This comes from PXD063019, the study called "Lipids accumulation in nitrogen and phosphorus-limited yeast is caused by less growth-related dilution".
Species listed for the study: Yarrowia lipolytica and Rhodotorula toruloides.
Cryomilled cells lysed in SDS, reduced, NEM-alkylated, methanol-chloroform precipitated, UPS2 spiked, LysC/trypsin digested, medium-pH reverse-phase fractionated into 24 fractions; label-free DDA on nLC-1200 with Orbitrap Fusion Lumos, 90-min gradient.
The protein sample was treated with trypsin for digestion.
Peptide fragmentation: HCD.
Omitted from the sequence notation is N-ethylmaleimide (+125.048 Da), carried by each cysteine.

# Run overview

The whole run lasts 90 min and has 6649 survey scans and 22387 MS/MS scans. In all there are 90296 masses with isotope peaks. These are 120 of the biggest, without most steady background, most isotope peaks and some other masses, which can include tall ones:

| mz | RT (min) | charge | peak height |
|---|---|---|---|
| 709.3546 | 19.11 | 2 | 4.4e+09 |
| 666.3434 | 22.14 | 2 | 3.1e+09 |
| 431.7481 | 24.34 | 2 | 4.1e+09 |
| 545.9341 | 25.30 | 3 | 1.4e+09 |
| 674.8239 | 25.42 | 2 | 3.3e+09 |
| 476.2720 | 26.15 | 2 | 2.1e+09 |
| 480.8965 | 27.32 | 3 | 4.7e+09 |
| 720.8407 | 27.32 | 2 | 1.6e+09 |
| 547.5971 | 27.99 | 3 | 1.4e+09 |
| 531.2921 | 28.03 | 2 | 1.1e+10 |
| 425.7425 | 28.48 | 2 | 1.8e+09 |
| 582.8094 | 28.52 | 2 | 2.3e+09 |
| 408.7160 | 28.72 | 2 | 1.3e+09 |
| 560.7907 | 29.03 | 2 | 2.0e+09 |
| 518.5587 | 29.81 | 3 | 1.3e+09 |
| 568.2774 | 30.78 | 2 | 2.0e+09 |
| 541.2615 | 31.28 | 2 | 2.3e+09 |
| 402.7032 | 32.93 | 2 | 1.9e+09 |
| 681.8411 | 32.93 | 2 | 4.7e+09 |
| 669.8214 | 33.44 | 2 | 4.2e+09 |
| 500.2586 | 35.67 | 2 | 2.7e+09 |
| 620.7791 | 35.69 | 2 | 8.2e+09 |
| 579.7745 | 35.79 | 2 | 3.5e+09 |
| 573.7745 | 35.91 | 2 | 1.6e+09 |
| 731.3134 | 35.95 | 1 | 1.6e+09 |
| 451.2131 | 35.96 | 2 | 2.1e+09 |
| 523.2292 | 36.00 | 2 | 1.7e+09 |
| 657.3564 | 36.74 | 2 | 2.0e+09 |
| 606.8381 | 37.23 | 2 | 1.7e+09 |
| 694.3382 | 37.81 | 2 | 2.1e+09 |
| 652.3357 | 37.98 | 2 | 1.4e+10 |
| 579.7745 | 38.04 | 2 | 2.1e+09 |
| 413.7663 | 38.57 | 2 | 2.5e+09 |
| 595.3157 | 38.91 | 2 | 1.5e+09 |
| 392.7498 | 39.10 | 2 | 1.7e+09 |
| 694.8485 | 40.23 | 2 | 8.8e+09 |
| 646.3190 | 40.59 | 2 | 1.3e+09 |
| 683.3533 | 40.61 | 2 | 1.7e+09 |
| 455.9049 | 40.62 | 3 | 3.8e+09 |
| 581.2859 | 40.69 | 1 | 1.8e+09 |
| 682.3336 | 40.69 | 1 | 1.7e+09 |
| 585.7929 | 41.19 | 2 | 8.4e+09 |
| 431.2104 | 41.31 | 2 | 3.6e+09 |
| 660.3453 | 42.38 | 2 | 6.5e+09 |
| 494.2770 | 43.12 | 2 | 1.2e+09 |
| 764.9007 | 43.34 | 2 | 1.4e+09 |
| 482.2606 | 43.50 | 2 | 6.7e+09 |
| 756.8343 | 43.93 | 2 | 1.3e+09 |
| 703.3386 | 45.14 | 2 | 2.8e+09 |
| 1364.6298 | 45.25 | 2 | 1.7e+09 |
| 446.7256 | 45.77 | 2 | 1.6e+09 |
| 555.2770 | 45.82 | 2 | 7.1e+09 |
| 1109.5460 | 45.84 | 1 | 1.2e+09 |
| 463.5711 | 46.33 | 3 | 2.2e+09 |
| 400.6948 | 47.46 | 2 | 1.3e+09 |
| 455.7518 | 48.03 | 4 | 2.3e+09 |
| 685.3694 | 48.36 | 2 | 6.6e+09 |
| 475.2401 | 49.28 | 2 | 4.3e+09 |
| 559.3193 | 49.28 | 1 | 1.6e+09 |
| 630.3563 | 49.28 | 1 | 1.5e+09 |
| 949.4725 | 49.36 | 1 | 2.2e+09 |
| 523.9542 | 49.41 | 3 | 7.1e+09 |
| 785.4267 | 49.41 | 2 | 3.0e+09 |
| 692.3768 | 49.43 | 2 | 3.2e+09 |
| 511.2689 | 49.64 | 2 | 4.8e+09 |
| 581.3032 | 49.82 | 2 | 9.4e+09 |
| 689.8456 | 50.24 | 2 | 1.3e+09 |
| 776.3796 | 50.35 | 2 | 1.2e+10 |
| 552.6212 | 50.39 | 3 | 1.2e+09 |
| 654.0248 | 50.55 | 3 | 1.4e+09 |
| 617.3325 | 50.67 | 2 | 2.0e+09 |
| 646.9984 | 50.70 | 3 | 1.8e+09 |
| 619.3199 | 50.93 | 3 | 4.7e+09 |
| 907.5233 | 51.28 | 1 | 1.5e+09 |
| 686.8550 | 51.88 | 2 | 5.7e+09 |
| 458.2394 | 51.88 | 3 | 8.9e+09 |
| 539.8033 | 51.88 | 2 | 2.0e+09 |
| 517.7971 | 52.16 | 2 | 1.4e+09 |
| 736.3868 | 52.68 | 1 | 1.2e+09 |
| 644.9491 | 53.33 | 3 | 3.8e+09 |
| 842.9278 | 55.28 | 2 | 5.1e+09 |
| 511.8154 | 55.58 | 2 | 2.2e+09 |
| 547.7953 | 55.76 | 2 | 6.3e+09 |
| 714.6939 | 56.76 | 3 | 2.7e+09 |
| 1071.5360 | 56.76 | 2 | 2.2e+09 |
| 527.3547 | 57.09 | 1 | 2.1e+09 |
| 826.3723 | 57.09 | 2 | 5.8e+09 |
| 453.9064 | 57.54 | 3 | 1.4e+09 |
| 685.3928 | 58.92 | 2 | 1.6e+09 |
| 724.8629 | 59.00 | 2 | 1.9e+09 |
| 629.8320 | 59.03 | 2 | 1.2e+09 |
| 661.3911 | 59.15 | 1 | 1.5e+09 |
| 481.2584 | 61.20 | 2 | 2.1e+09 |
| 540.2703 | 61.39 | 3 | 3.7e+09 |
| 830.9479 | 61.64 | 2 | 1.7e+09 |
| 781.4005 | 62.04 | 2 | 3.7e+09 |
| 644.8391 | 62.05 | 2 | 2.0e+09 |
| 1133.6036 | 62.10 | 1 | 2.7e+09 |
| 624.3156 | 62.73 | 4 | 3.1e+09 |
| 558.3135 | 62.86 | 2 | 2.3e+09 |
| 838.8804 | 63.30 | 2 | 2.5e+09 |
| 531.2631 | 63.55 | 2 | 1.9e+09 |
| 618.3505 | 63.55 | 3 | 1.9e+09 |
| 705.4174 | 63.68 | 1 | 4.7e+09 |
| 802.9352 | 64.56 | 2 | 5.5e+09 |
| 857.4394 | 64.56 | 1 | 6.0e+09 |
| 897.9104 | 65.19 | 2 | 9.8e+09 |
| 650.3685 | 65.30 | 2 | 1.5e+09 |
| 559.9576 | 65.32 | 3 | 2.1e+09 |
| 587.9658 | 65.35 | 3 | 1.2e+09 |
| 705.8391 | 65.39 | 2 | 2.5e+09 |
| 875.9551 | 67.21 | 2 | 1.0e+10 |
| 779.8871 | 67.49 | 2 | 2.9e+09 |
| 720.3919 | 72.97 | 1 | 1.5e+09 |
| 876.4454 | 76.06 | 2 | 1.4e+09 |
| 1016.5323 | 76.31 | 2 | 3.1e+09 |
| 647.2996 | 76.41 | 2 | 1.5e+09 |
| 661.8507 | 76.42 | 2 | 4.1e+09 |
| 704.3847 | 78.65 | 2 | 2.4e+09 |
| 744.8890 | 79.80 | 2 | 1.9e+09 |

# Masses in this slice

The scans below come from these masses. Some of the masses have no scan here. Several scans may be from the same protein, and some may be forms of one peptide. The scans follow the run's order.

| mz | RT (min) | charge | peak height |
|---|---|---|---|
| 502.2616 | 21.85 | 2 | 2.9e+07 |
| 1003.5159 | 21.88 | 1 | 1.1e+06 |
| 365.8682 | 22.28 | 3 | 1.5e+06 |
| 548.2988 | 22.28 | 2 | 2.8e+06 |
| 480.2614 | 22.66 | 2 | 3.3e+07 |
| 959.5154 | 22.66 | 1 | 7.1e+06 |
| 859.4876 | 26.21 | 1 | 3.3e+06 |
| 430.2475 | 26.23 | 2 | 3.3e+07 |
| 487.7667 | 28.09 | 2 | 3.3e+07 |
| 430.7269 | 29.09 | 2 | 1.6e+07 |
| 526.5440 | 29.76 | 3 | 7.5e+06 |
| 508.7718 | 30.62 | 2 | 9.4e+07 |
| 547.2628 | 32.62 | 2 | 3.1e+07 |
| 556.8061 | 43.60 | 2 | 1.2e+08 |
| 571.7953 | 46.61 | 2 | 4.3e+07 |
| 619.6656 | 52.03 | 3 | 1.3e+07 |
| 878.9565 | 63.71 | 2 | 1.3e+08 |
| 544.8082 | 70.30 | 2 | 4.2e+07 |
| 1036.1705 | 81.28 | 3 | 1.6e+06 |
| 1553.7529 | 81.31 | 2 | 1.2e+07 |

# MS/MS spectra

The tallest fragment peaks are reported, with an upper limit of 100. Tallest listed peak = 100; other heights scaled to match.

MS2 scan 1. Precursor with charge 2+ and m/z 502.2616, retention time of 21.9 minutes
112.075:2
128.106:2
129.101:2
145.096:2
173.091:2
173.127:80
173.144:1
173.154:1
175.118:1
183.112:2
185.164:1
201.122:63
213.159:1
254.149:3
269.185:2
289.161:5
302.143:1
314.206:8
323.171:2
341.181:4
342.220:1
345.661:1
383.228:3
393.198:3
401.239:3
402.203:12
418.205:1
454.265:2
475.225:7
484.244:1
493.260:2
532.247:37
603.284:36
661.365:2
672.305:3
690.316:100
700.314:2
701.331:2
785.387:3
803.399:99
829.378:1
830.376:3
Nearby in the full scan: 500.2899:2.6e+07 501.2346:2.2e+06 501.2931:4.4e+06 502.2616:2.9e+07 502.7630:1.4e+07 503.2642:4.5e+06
Fragment ions:
ion	m/z
y1+	175.118
y3+	289.161
y4+	418.205
y5+	475.225
y6+	532.247
y7+	603.284
y7++	302.143
y8+	690.316
y8++	345.661
y9+	803.399
y9++	402.203
b2+	201.122
b3+	314.206
b4+	401.239
y8-H2O+	672.305
y9-H2O+	785.387
y9-H2O++	393.198
b2-H2O+	183.112
b4-H2O+	383.228
b5-H2O+	454.265
a2+	173.127
parent-H2O++	493.260
internal VI-CO	185.164
internal VI	213.159
Likeliest peptide: TVISAGGEGGR - 99%
From: FGENESH: predicted gene_8.213 protein (FGENESH: predicted gene_8.213, A0A0K3CIM6)

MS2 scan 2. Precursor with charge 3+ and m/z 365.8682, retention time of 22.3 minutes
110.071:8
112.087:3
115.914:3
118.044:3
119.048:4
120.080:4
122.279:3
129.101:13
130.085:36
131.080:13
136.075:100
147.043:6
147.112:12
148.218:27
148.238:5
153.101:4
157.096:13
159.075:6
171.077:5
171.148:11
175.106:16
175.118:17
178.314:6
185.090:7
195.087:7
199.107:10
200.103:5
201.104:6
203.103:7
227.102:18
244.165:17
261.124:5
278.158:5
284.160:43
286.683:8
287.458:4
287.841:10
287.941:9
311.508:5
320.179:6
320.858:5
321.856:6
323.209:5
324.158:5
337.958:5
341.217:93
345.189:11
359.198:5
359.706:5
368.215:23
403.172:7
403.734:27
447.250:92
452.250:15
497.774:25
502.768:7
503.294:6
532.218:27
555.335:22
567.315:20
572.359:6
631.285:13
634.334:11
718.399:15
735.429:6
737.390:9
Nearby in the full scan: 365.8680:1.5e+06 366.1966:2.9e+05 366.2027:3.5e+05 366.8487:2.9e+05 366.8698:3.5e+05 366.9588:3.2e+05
Fragment ions:
ion	m/z
y1+	175.118
y5+	572.359
y5++	286.683
y6+	735.429
y6++	368.215
y7++	403.734
y8++	447.250
y9++	497.774
b2+	203.103
y5-NH3+	555.335
y6-NH3+	718.399
y6-NH3++	359.706
b2-H2O+	185.090
a2+	175.106
R-NH3 immonium	112.087
Y immonium	136.075
Likeliest peptide: TTSAYGALRR - 98%
From: FGENESH: predicted gene_9.247 protein (FGENESH: predicted gene_9.247, A0A0K3CKQ9)

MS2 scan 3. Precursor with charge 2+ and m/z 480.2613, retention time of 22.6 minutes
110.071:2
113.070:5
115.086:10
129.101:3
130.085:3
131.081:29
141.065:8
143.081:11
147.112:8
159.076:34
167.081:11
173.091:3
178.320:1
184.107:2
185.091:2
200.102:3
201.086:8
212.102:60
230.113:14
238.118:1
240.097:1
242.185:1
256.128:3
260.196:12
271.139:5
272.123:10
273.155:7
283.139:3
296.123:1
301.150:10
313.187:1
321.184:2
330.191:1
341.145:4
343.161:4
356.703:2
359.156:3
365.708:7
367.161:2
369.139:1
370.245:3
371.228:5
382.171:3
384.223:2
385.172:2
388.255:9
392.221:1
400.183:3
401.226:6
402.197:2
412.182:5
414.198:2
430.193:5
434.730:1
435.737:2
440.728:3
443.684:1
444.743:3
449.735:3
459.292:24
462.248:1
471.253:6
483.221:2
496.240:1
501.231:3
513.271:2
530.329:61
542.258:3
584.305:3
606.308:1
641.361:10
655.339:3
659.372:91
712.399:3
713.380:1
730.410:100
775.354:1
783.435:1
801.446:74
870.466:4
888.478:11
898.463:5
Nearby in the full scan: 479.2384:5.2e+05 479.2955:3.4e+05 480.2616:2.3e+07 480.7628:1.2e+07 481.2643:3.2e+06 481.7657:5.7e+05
Fragment ions:
ion	m/z
y1+	147.112
y2+	260.196
y3+	388.255
y4+	459.292
y5+	530.329
y6+	659.372
y6++	330.191
y7+	730.410
y7++	365.708
y8+	801.446
y8++	401.226
y9+	888.478
y9++	444.743
b2+	159.076
b3+	230.113
b4+	301.150
b5+	430.193
b6+	501.231
y1-H2O+	129.101
y1-NH3+	130.085
y2-H2O+	242.185
y3-H2O+	370.245
y3-NH3+	371.228
y6-H2O+	641.361
y6-H2O++	321.184
y7-H2O+	712.399
y7-NH3+	713.380
y7-H2O++	356.703
y8-H2O+	783.435
y8-H2O++	392.221
y9-H2O+	870.466
y9-H2O++	435.737
b2-H2O+	141.065
b3-H2O+	212.102
b4-H2O+	283.139
b5-H2O+	412.182
b6-H2O+	483.221
a2+	131.081
a4+	273.155
a5+	402.197
parent-H2O++	471.253
internal AA-CO	115.086
internal AA	143.081
internal AE-CO	173.091
internal AQ	200.102
internal AE	201.086
internal AAQ	271.139
internal AAE	272.123
internal AQL	313.187
internal AAEA	343.161
internal SAAE	359.156
internal AAQL	384.223
internal EAAQ	400.183
Likeliest peptide: ASAAEAAQLK - 99%
From: Nucleolar protein 14 (AAT19DRAFT_13905, A0A2T0AA50)

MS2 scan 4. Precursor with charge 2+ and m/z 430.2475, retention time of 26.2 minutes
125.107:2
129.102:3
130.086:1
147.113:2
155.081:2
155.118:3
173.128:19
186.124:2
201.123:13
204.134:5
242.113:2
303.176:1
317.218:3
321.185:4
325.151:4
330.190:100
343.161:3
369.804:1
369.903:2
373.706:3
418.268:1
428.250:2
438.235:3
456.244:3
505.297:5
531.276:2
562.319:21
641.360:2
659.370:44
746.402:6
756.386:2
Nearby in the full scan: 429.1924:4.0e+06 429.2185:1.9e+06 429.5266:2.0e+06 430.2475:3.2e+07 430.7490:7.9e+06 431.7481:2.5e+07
Fragment ions:
ion	m/z
y1+	147.113
y2+	204.134
y3+	317.218
y4+	418.268
y5+	505.297
y6+	562.319
y7+	659.370
y7++	330.190
y8+	746.402
y8++	373.706
b2+	201.123
y1-H2O+	129.102
y1-NH3+	130.086
y2-H2O+	186.124
y7-H2O+	641.360
y7-H2O++	321.185
a2+	173.128
internal PG	155.081
internal SPG	242.113
internal PGST	343.161
internal PGSTI	456.244
Likeliest peptide: LSPGSTIGK - 99%
From: DinB-like domain-containing protein (FGENESH: predicted gene_8.359, A0A0K3CI47)

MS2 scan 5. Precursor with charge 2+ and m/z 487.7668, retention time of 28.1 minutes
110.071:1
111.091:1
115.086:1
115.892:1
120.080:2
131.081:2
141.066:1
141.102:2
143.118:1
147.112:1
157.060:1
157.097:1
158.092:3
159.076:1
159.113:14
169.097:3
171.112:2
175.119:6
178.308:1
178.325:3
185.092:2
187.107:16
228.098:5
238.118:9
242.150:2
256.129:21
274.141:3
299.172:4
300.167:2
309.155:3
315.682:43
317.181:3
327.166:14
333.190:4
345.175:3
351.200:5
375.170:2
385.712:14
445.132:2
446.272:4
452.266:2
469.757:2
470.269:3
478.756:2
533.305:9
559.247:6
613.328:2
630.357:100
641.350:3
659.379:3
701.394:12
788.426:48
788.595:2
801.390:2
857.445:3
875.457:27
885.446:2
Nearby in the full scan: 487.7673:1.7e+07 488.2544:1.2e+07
Fragment ions:
ion	m/z
y1+	175.119
y3+	333.190
y4+	446.272
y5+	533.305
y6+	630.357
y6++	315.682
y7+	701.394
y7++	351.200
y8+	788.426
y9+	875.457
b2+	187.107
b3+	274.141
b4+	345.175
y1-NH3+	158.092
y6-NH3+	613.328
y8-H2O++	385.712
y9-H2O+	857.445
b2-H2O+	169.097
b3-H2O+	256.129
b4-H2O+	327.166
a2+	159.113
a4+	317.181
internal SA-CO	131.081
internal SA-H2O	141.066
internal PS-CO	157.097
internal SA	159.076
internal PS	185.092
Likeliest peptide: VSSAPSLTGR - 99%
From: FGENESH: predicted gene_9.247 protein (FGENESH: predicted gene_9.247, A0A0K3CKQ9)

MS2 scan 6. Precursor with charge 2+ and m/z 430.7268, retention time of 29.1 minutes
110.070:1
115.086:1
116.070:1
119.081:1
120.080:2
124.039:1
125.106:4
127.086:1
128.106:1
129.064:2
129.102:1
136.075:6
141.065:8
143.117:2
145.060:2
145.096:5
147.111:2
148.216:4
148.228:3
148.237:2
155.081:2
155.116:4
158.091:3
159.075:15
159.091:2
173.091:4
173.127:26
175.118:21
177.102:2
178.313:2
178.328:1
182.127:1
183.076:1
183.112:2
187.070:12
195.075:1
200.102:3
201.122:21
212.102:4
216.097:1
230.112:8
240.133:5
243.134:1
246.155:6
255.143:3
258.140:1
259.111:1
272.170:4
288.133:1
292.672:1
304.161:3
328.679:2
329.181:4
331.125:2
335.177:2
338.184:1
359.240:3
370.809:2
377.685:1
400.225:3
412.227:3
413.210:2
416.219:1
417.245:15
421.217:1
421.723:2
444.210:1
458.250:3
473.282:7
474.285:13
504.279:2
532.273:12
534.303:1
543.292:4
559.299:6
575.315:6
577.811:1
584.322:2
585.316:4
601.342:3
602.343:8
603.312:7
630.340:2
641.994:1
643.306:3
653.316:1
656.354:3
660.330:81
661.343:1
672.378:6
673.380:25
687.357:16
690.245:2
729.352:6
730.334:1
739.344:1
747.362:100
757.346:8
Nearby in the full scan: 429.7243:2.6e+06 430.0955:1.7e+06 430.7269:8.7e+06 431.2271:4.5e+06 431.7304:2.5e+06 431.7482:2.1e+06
Fragment ions:
ion	m/z
y1+	175.118
y2+	304.161
y3+	417.245
y4+	532.273
y5+	603.312
y6+	660.330
y7+	747.362
b2+	201.122
b3+	258.140
b4+	329.181
b5+	444.210
y1-NH3+	158.091
y6-NH3+	643.306
y7-H2O+	729.352
y7-NH3+	730.334
b2-H2O+	183.112
b3-H2O+	240.133
a2+	173.127
parent-H2O++	421.723
internal GA	129.064
internal SG	145.060
internal AD-CO	159.075
internal AD	187.070
internal SGA	216.097
internal LE	243.134
internal SGAD	331.125
Likeliest peptide: LSGADLER - 99%
From: Ammonium transporter (FGENESH: predicted gene_4.115, A0A0K3CC54)

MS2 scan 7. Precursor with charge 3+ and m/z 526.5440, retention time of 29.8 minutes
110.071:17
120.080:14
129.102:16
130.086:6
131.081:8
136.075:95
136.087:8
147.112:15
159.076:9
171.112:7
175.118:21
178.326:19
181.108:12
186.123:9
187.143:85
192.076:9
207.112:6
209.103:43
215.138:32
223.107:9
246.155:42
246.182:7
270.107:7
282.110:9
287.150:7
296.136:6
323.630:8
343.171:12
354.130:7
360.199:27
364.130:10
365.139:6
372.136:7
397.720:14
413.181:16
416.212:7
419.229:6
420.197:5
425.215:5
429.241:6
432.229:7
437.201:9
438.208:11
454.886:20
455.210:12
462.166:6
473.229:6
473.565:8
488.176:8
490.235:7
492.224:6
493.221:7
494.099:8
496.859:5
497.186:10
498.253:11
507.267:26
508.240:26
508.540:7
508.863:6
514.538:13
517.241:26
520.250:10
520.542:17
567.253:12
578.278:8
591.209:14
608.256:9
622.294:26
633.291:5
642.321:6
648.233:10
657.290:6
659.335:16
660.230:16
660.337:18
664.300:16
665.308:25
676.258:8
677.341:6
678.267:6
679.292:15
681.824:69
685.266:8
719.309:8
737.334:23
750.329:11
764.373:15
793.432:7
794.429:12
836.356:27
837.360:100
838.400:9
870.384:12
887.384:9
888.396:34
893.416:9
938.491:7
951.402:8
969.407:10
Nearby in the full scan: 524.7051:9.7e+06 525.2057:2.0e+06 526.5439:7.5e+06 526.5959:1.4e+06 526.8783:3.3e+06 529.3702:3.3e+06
Fragment ions: nothing assigned
Likeliest peptide: none found

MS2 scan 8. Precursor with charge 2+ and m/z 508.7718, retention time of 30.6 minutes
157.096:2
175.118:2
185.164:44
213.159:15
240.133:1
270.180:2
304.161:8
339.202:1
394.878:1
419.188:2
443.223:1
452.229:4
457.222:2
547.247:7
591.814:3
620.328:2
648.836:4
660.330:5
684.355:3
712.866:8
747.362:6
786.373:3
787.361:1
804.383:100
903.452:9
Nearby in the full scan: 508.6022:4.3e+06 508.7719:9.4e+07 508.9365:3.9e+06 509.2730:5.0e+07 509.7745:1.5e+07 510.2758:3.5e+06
Fragment ions:
ion	m/z
y1+	175.118
y2+	304.161
y3+	419.188
y4+	547.247
y5+	660.330
y6+	747.362
y7+	804.383
y8+	903.452
y8++	452.229
b2+	213.159
b3+	270.180
y7-H2O+	786.373
y7-NH3+	787.361
y8-H2O++	443.223
b4-H2O+	339.202
a2+	185.164
internal VG	157.096
Likeliest peptide: LVGSLQDER - 65%; else IVGSLQDER - 35%
From: Nucleolar protein 14 (AAT19DRAFT_13905, A0A2T0AA50)

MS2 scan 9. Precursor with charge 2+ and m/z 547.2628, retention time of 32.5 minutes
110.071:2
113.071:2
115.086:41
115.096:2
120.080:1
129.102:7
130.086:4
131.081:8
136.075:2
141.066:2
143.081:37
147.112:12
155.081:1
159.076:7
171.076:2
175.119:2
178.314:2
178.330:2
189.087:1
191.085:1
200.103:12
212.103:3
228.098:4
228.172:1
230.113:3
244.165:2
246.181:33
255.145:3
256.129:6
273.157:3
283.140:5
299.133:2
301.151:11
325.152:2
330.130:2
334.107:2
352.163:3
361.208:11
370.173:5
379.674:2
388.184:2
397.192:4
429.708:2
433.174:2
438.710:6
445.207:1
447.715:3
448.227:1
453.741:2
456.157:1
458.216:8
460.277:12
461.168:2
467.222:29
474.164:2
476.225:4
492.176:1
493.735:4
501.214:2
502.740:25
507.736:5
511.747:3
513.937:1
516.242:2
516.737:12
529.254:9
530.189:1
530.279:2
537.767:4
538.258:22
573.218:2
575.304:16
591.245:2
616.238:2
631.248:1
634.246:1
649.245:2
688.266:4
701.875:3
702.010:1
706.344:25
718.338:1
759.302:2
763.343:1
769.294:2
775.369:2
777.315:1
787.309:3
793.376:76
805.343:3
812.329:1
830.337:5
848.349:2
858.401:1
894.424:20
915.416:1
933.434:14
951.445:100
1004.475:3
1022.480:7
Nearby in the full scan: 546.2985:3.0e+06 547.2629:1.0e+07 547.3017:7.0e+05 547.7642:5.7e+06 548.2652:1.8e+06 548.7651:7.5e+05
Fragment ions:
ion	m/z
y1+	147.112
y2+	246.181
y3+	361.208
y4+	460.277
y5+	575.304
y6+	706.344
y7+	793.376
y7++	397.192
y8+	894.424
y8++	447.715
y9+	951.445
y9++	476.225
y10+	1022.480
y10++	511.747
b2+	143.081
b3+	200.103
b4+	301.151
b5+	388.184
b7+	634.246
b9+	848.349
y1-H2O+	129.102
y1-NH3+	130.086
y2-H2O+	228.172
y7-H2O+	775.369
y8-H2O++	438.710
y9-H2O+	933.434
y9-H2O++	467.222
y10-H2O+	1004.475
y10-H2O++	502.740
b4-H2O+	283.140
b5-H2O+	370.173
b6-H2O+	501.214
b7-H2O+	616.238
b9-H2O+	830.337
a2+	115.086
a4+	273.157
parent-H2O++	538.258
internal GT-CO	131.081
internal GT-H2O	141.066
internal GT	159.076
internal TS-H2O	171.076
internal TS	189.087
internal AGT-H2O	212.103
internal AGT	230.113
internal DVD	330.130
internal SMD	334.107
internal SMDV	433.174
internal MDVD	461.168
Likeliest peptide: AAGTSMDVDVK - 99%
From: FGENESH: predicted gene_8.213 protein (FGENESH: predicted gene_8.213, A0A0K3CIM6)

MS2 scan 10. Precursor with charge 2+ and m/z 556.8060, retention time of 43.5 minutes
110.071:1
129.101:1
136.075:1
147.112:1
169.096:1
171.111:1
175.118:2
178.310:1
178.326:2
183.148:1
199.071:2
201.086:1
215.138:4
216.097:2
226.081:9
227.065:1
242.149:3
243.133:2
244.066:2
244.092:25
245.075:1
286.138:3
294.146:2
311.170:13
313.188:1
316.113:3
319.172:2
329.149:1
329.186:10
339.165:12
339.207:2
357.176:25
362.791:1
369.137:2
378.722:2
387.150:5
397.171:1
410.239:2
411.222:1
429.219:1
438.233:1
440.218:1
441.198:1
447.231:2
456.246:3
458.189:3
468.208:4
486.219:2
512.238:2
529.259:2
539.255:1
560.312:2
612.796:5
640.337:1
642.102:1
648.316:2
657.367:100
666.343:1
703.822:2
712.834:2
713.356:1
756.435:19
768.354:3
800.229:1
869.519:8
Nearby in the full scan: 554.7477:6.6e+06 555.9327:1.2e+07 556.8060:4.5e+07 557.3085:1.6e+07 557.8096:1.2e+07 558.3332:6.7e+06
Fragment ions:
ion	m/z
y1+	175.118
y3+	319.172
y4+	447.231
y5+	560.312
y6+	657.367
y6++	329.186
y7+	756.435
y7++	378.722
y8+	869.519
b2+	244.092
b3+	357.176
b4+	456.246
y4-H2O+	429.219
y6-NH3+	640.337
b2-H2O+	226.081
b2-NH3+	227.065
b3-H2O+	339.165
b4-H2O+	438.233
a2+	216.097
internal LQ	242.149
Likeliest peptide: ENIVPLQSGR - 99%
From: BY PROTMAP: gi|472581879|gb|EMS19594.1| checkpoint serine/threonine-protein kinase [Rhodosporidium toruloides NP11] gi|647402867|emb|CDR49069.1| RHTO0S22e02476g1_1 [Rhodosporidium toruloides] (FGENESH: predicted gene_15.116, A0A0K3CMT0)

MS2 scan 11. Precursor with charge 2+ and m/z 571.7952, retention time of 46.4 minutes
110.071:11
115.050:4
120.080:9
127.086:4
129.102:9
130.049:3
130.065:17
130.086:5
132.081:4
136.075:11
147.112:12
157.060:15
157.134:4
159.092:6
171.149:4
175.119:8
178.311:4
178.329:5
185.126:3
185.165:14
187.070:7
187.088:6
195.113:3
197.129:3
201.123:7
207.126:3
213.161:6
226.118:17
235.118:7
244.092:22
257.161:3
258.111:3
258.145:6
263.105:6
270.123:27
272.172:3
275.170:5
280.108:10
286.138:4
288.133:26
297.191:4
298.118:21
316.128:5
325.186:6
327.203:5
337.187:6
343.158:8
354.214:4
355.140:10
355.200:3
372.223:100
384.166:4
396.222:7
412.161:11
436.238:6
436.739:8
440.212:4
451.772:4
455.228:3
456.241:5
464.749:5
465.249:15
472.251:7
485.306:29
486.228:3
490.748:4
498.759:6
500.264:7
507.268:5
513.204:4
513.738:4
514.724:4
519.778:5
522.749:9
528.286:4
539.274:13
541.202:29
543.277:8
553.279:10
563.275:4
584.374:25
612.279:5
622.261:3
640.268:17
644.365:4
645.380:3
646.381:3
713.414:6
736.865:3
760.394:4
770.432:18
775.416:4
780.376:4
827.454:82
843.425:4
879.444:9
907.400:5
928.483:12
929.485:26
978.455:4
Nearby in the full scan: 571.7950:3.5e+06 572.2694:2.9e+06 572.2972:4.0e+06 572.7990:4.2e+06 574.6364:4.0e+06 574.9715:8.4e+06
Fragment ions:
ion	m/z
y1+	147.112
y2+	275.170
y3+	372.223
y4+	485.306
y5+	584.374
y6+	713.414
y7+	770.432
y8+	827.454
y9++	507.268
b2+	316.128
y1-H2O+	129.102
y1-NH3+	130.086
y2-H2O+	257.161
y2-NH3+	258.145
y3-H2O+	354.214
y3-NH3+	355.200
y9-NH3++	498.759
b2-H2O+	298.118
b3-H2O+	355.140
b4-H2O+	412.161
b5-H2O+	541.202
b6-H2O+	640.268
b9-H2O+	978.455
a2+	288.133
parent-NH3++	563.275
internal GG	115.050
internal GE	187.070
internal PQ	226.118
internal GGE	244.092
internal GEV	286.138
internal GGEV	343.158
W immonium	159.092
Likeliest peptide: EWGGEVLPQK - 99%
From: BY PROTMAP: gi|472581879|gb|EMS19594.1| checkpoint serine/threonine-protein kinase [Rhodosporidium toruloides NP11] gi|647402867|emb|CDR49069.1| RHTO0S22e02476g1_1 [Rhodosporidium toruloides] (FGENESH: predicted gene_15.116, A0A0K3CMT0)

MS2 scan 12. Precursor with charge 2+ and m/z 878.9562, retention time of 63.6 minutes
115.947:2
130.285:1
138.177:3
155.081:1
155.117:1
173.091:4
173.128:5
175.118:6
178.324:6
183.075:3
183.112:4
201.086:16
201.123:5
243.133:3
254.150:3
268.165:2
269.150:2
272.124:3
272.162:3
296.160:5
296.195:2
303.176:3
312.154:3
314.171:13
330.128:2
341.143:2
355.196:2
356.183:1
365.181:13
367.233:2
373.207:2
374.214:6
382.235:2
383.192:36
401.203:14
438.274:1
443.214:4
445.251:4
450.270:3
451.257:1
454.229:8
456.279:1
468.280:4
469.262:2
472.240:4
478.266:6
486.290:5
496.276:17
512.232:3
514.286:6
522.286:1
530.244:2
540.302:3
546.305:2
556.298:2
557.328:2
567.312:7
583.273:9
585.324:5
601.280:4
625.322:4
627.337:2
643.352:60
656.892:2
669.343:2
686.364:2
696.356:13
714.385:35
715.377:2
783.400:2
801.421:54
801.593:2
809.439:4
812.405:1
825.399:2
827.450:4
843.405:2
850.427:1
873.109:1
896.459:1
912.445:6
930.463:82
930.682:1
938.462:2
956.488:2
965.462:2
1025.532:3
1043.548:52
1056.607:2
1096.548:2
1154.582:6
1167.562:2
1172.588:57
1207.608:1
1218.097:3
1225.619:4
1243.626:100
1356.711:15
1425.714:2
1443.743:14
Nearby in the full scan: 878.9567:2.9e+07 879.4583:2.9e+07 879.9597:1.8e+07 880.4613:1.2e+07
Fragment ions:
ion	m/z
y1+	175.118
y2+	303.176
y3+	374.214
y4+	445.251
y6+	643.352
y7+	714.385
y8+	801.421
y9+	930.463
y10+	1043.548
y11+	1172.588
y12+	1243.626
y13+	1356.711
y14+	1443.743
b2+	201.086
b3+	314.171
b4+	401.203
b5+	514.286
b6+	585.324
b8+	827.450
b9+	956.488
y9-H2O+	912.445
y11-H2O+	1154.582
y12-H2O+	1225.619
b2-H2O+	183.075
b3-H2O+	296.160
b4-H2O+	383.192
b5-H2O+	496.276
b6-H2O+	567.312
b7-H2O+	696.356
b8-H2O+	809.439
b11-H2O+	1096.548
a2+	173.091
a4+	373.207
a5+	486.290
a6+	557.328
internal LS-CO	173.128
internal LS-H2O	183.112
internal LS	201.123
internal EI	243.133
internal ALS-H2O	254.150
internal ALS	272.162
internal AEIE	443.214
Likeliest peptide: EALSIAEIESAPTAAQR - 99%
From: Enhancer of mRNA-decapping protein 3 (FGENESH: predicted gene_6.145, A0A0K3CFM4)

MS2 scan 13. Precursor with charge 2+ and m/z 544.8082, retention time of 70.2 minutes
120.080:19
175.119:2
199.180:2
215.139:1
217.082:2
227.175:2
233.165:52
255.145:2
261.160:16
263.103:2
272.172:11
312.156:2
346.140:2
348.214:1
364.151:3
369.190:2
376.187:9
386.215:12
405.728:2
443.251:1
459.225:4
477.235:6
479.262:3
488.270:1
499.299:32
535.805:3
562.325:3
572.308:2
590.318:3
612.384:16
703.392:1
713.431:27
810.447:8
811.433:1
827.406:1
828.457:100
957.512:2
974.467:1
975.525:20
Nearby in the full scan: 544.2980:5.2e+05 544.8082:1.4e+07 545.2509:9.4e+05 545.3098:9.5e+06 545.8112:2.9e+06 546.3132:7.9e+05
Fragment ions:
ion	m/z
y1+	175.119
y2+	272.172
y3+	386.215
y4+	499.299
y5+	612.384
y6+	713.431
y7+	828.457
y8+	975.525
y8++	488.270
b2+	261.160
b3+	376.187
b4+	477.235
b5+	590.318
y2-NH3+	255.145
y3-NH3+	369.190
y6-H2O++	348.214
y7-H2O+	810.447
y7-NH3+	811.433
y7-H2O++	405.728
y8-H2O+	957.512
y8-H2O++	479.262
b4-H2O+	459.225
b5-H2O+	572.308
a2+	233.165
a5+	562.325
parent-H2O++	535.805
internal LL-CO	199.180
internal TL	215.139
internal DT	217.082
internal LL	227.175
internal FD	263.103
internal FDT-H2O	346.140
internal FDT	364.151
internal DTLL	443.251
F immonium	120.080
Likeliest peptide: LFDTLLNPR - 99%
From: BY PROTMAP: gi|472581879|gb|EMS19594.1| checkpoint serine/threonine-protein kinase [Rhodosporidium toruloides NP11] gi|647402867|emb|CDR49069.1| RHTO0S22e02476g1_1 [Rhodosporidium toruloides] (FGENESH: predicted gene_15.116, A0A0K3CMT0)

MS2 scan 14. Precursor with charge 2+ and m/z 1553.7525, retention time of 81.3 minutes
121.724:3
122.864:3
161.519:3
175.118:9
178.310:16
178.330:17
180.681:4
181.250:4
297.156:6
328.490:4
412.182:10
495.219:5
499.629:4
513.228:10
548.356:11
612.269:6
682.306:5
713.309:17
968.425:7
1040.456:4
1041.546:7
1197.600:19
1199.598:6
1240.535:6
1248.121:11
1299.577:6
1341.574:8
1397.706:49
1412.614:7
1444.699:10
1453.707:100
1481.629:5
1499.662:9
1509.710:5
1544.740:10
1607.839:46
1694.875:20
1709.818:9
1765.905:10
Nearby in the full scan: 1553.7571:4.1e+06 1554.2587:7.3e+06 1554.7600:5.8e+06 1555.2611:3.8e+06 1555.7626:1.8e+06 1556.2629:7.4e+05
Fragment ions:
ion	m/z
y1+	175.118
y4+	548.356
y8+	1041.546
y10+	1199.598
y12+	1397.706
y14+	1607.839
y15+	1694.875
y16+	1765.905
y23++	1197.600
y24++	1248.121
y29++	1453.707
b7+	612.269
b8+	713.309
b11+	968.425
b14+	1240.535
b15+	1341.574
b16+	1412.614
b17+	1499.662
b19+	1709.818
y29-H2O++	1444.699
y30-NH3++	1509.710
b17-H2O+	1481.629
parent-H2O++	1544.740
internal PGAA	297.156
internal PGAAD	412.182
internal PGAADT	513.228
Likeliest peptide: AEPGAADTPSANSATASPLPTSANYTDFILR - 90%
From: FGENESH: predicted gene_8.213 protein (FGENESH: predicted gene_8.213, A0A0K3CIM6)

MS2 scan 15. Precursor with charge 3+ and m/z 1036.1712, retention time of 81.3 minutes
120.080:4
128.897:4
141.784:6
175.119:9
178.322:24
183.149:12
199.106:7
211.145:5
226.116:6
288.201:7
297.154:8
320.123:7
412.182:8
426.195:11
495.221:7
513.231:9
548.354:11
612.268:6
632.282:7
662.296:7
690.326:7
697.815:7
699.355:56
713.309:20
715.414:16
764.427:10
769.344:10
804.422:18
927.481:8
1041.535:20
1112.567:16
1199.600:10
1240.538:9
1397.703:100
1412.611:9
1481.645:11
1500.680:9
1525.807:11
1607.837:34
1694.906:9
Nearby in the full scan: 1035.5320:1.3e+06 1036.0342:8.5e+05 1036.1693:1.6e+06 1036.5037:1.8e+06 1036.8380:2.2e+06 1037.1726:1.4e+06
Same neutral mass as scan 14, at another charge and at about the same time. Recurring here: that scan's b14+, b16+, y1+, y4+, y8+, y10+, y12+ and y14+.
Fragment ions:
ion	m/z
y1+	175.119
y2+	288.201
y4+	548.354
y6+	764.427
y7+	927.481
y8+	1041.535
y9+	1112.567
y10+	1199.600
y12+	1397.703
y12++	699.355
y14+	1607.837
y14++	804.422
b5+	426.195
b7+	612.268
b8+	713.309
b14+	1240.538
b16+	1412.611
b17-H2O+	1481.645
internal PL-CO	183.149
internal TP	199.106
internal PL	211.145
internal PGA	226.116
internal PGAA	297.154
internal PGAAD	412.182
internal PGAADT	513.231
F immonium	120.080
Likeliest peptide: AEPGAADTPSANSATASPLPTSANYTDFILR - 99%
From: FGENESH: predicted gene_8.213 protein (FGENESH: predicted gene_8.213, A0A0K3CIM6)

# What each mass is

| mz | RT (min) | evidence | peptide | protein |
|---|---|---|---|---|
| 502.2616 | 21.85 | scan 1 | TVISAGGEGGR | FGENESH: predicted gene_8.213 protein (A0A0K3CIM6) |
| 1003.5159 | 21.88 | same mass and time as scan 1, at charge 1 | TVISAGGEGGR | FGENESH: predicted gene_8.213 protein (A0A0K3CIM6) |
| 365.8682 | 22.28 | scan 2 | TTSAYGALRR | FGENESH: predicted gene_9.247 protein (A0A0K3CKQ9) |
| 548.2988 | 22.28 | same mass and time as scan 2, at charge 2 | TTSAYGALRR | FGENESH: predicted gene_9.247 protein (A0A0K3CKQ9) |
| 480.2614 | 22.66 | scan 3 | ASAAEAAQLK | Nucleolar protein 14 (A0A2T0AA50) |
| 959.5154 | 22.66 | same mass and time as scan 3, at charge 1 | ASAAEAAQLK | Nucleolar protein 14 (A0A2T0AA50) |
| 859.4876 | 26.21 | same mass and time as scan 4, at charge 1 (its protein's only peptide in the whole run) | LSPGSTIGK | DinB-like domain-containing protein (A0A0K3CI47) (rests on one peptide) |
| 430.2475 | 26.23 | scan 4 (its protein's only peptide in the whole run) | LSPGSTIGK | DinB-like domain-containing protein (A0A0K3CI47) (rests on one peptide) |
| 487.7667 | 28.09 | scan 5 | VSSAPSLTGR | FGENESH: predicted gene_9.247 protein (A0A0K3CKQ9) |
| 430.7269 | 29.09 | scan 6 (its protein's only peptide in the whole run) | LSGADLER | Ammonium transporter (A0A0K3CC54) (rests on one peptide) |
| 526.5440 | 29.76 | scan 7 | not assigned | - |
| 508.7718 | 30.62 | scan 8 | LVGSLQDER (I or L uncertain) | Nucleolar protein 14 (A0A2T0AA50) |
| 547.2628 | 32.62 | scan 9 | AAGTSMDVDVK | FGENESH: predicted gene_8.213 protein (A0A0K3CIM6) |
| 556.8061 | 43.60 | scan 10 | ENIVPLQSGR | BY PROTMAP: gi|472581879|gb|EMS19594.1| checkpoint serine/threonine-protein kinase [Rhodosporidium toruloides NP11] gi|647402867|emb|CDR49069.1| RHTO0S22e02476g1_1 [Rhodosporidium toruloides] (A0A0K3CMT0) |
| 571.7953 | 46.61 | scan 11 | EWGGEVLPQK | BY PROTMAP: gi|472581879|gb|EMS19594.1| checkpoint serine/threonine-protein kinase [Rhodosporidium toruloides NP11] gi|647402867|emb|CDR49069.1| RHTO0S22e02476g1_1 [Rhodosporidium toruloides] (A0A0K3CMT0) |
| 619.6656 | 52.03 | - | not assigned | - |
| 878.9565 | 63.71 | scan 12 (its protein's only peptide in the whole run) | EALSIAEIESAPTAAQR | Enhancer of mRNA-decapping protein 3 (A0A0K3CFM4) (rests on one peptide) |
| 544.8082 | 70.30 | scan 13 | LFDTLLNPR | BY PROTMAP: gi|472581879|gb|EMS19594.1| checkpoint serine/threonine-protein kinase [Rhodosporidium toruloides NP11] gi|647402867|emb|CDR49069.1| RHTO0S22e02476g1_1 [Rhodosporidium toruloides] (A0A0K3CMT0) |
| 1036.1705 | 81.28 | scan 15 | AEPGAADTPSANSATASPLPTSANYTDFILR | FGENESH: predicted gene_8.213 protein (A0A0K3CIM6) |
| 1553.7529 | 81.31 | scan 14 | AEPGAADTPSANSATASPLPTSANYTDFILR | FGENESH: predicted gene_8.213 protein (A0A0K3CIM6) |

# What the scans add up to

- Scans 1, 9, 14 and 15: 3 peptides of FGENESH: predicted gene_8.213 protein (FGENESH: predicted gene_8.213, A0A0K3CIM6). These scans cover residues 637-667, 736-746 and 992-1002 of its 1270 residues.
- Scans 2 and 5: 2 peptides of FGENESH: predicted gene_9.247 protein (FGENESH: predicted gene_9.247, A0A0K3CKQ9). These scans cover residues 158-167 and 604-613 of its 1656 residues.
- Scans 3 and 8: 2 peptides of Nucleolar protein 14 (AAT19DRAFT_13905, A0A2T0AA50). These scans cover residues 849-858 and 1035-1043 of its 1067 residues.
- Scans 10, 11 and 13: 3 peptides of BY PROTMAP: gi|472581879|gb|EMS19594.1| checkpoint serine/threonine-protein kinase [Rhodosporidium toruloides NP11] gi|647402867|emb|CDR49069.1| RHTO0S22e02476g1_1 [Rhodosporidium toruloides] (FGENESH: predicted gene_15.116, A0A0K3CMT0). These scans cover residues 28-37, 310-319 and 1443-1451 of its 1501 residues.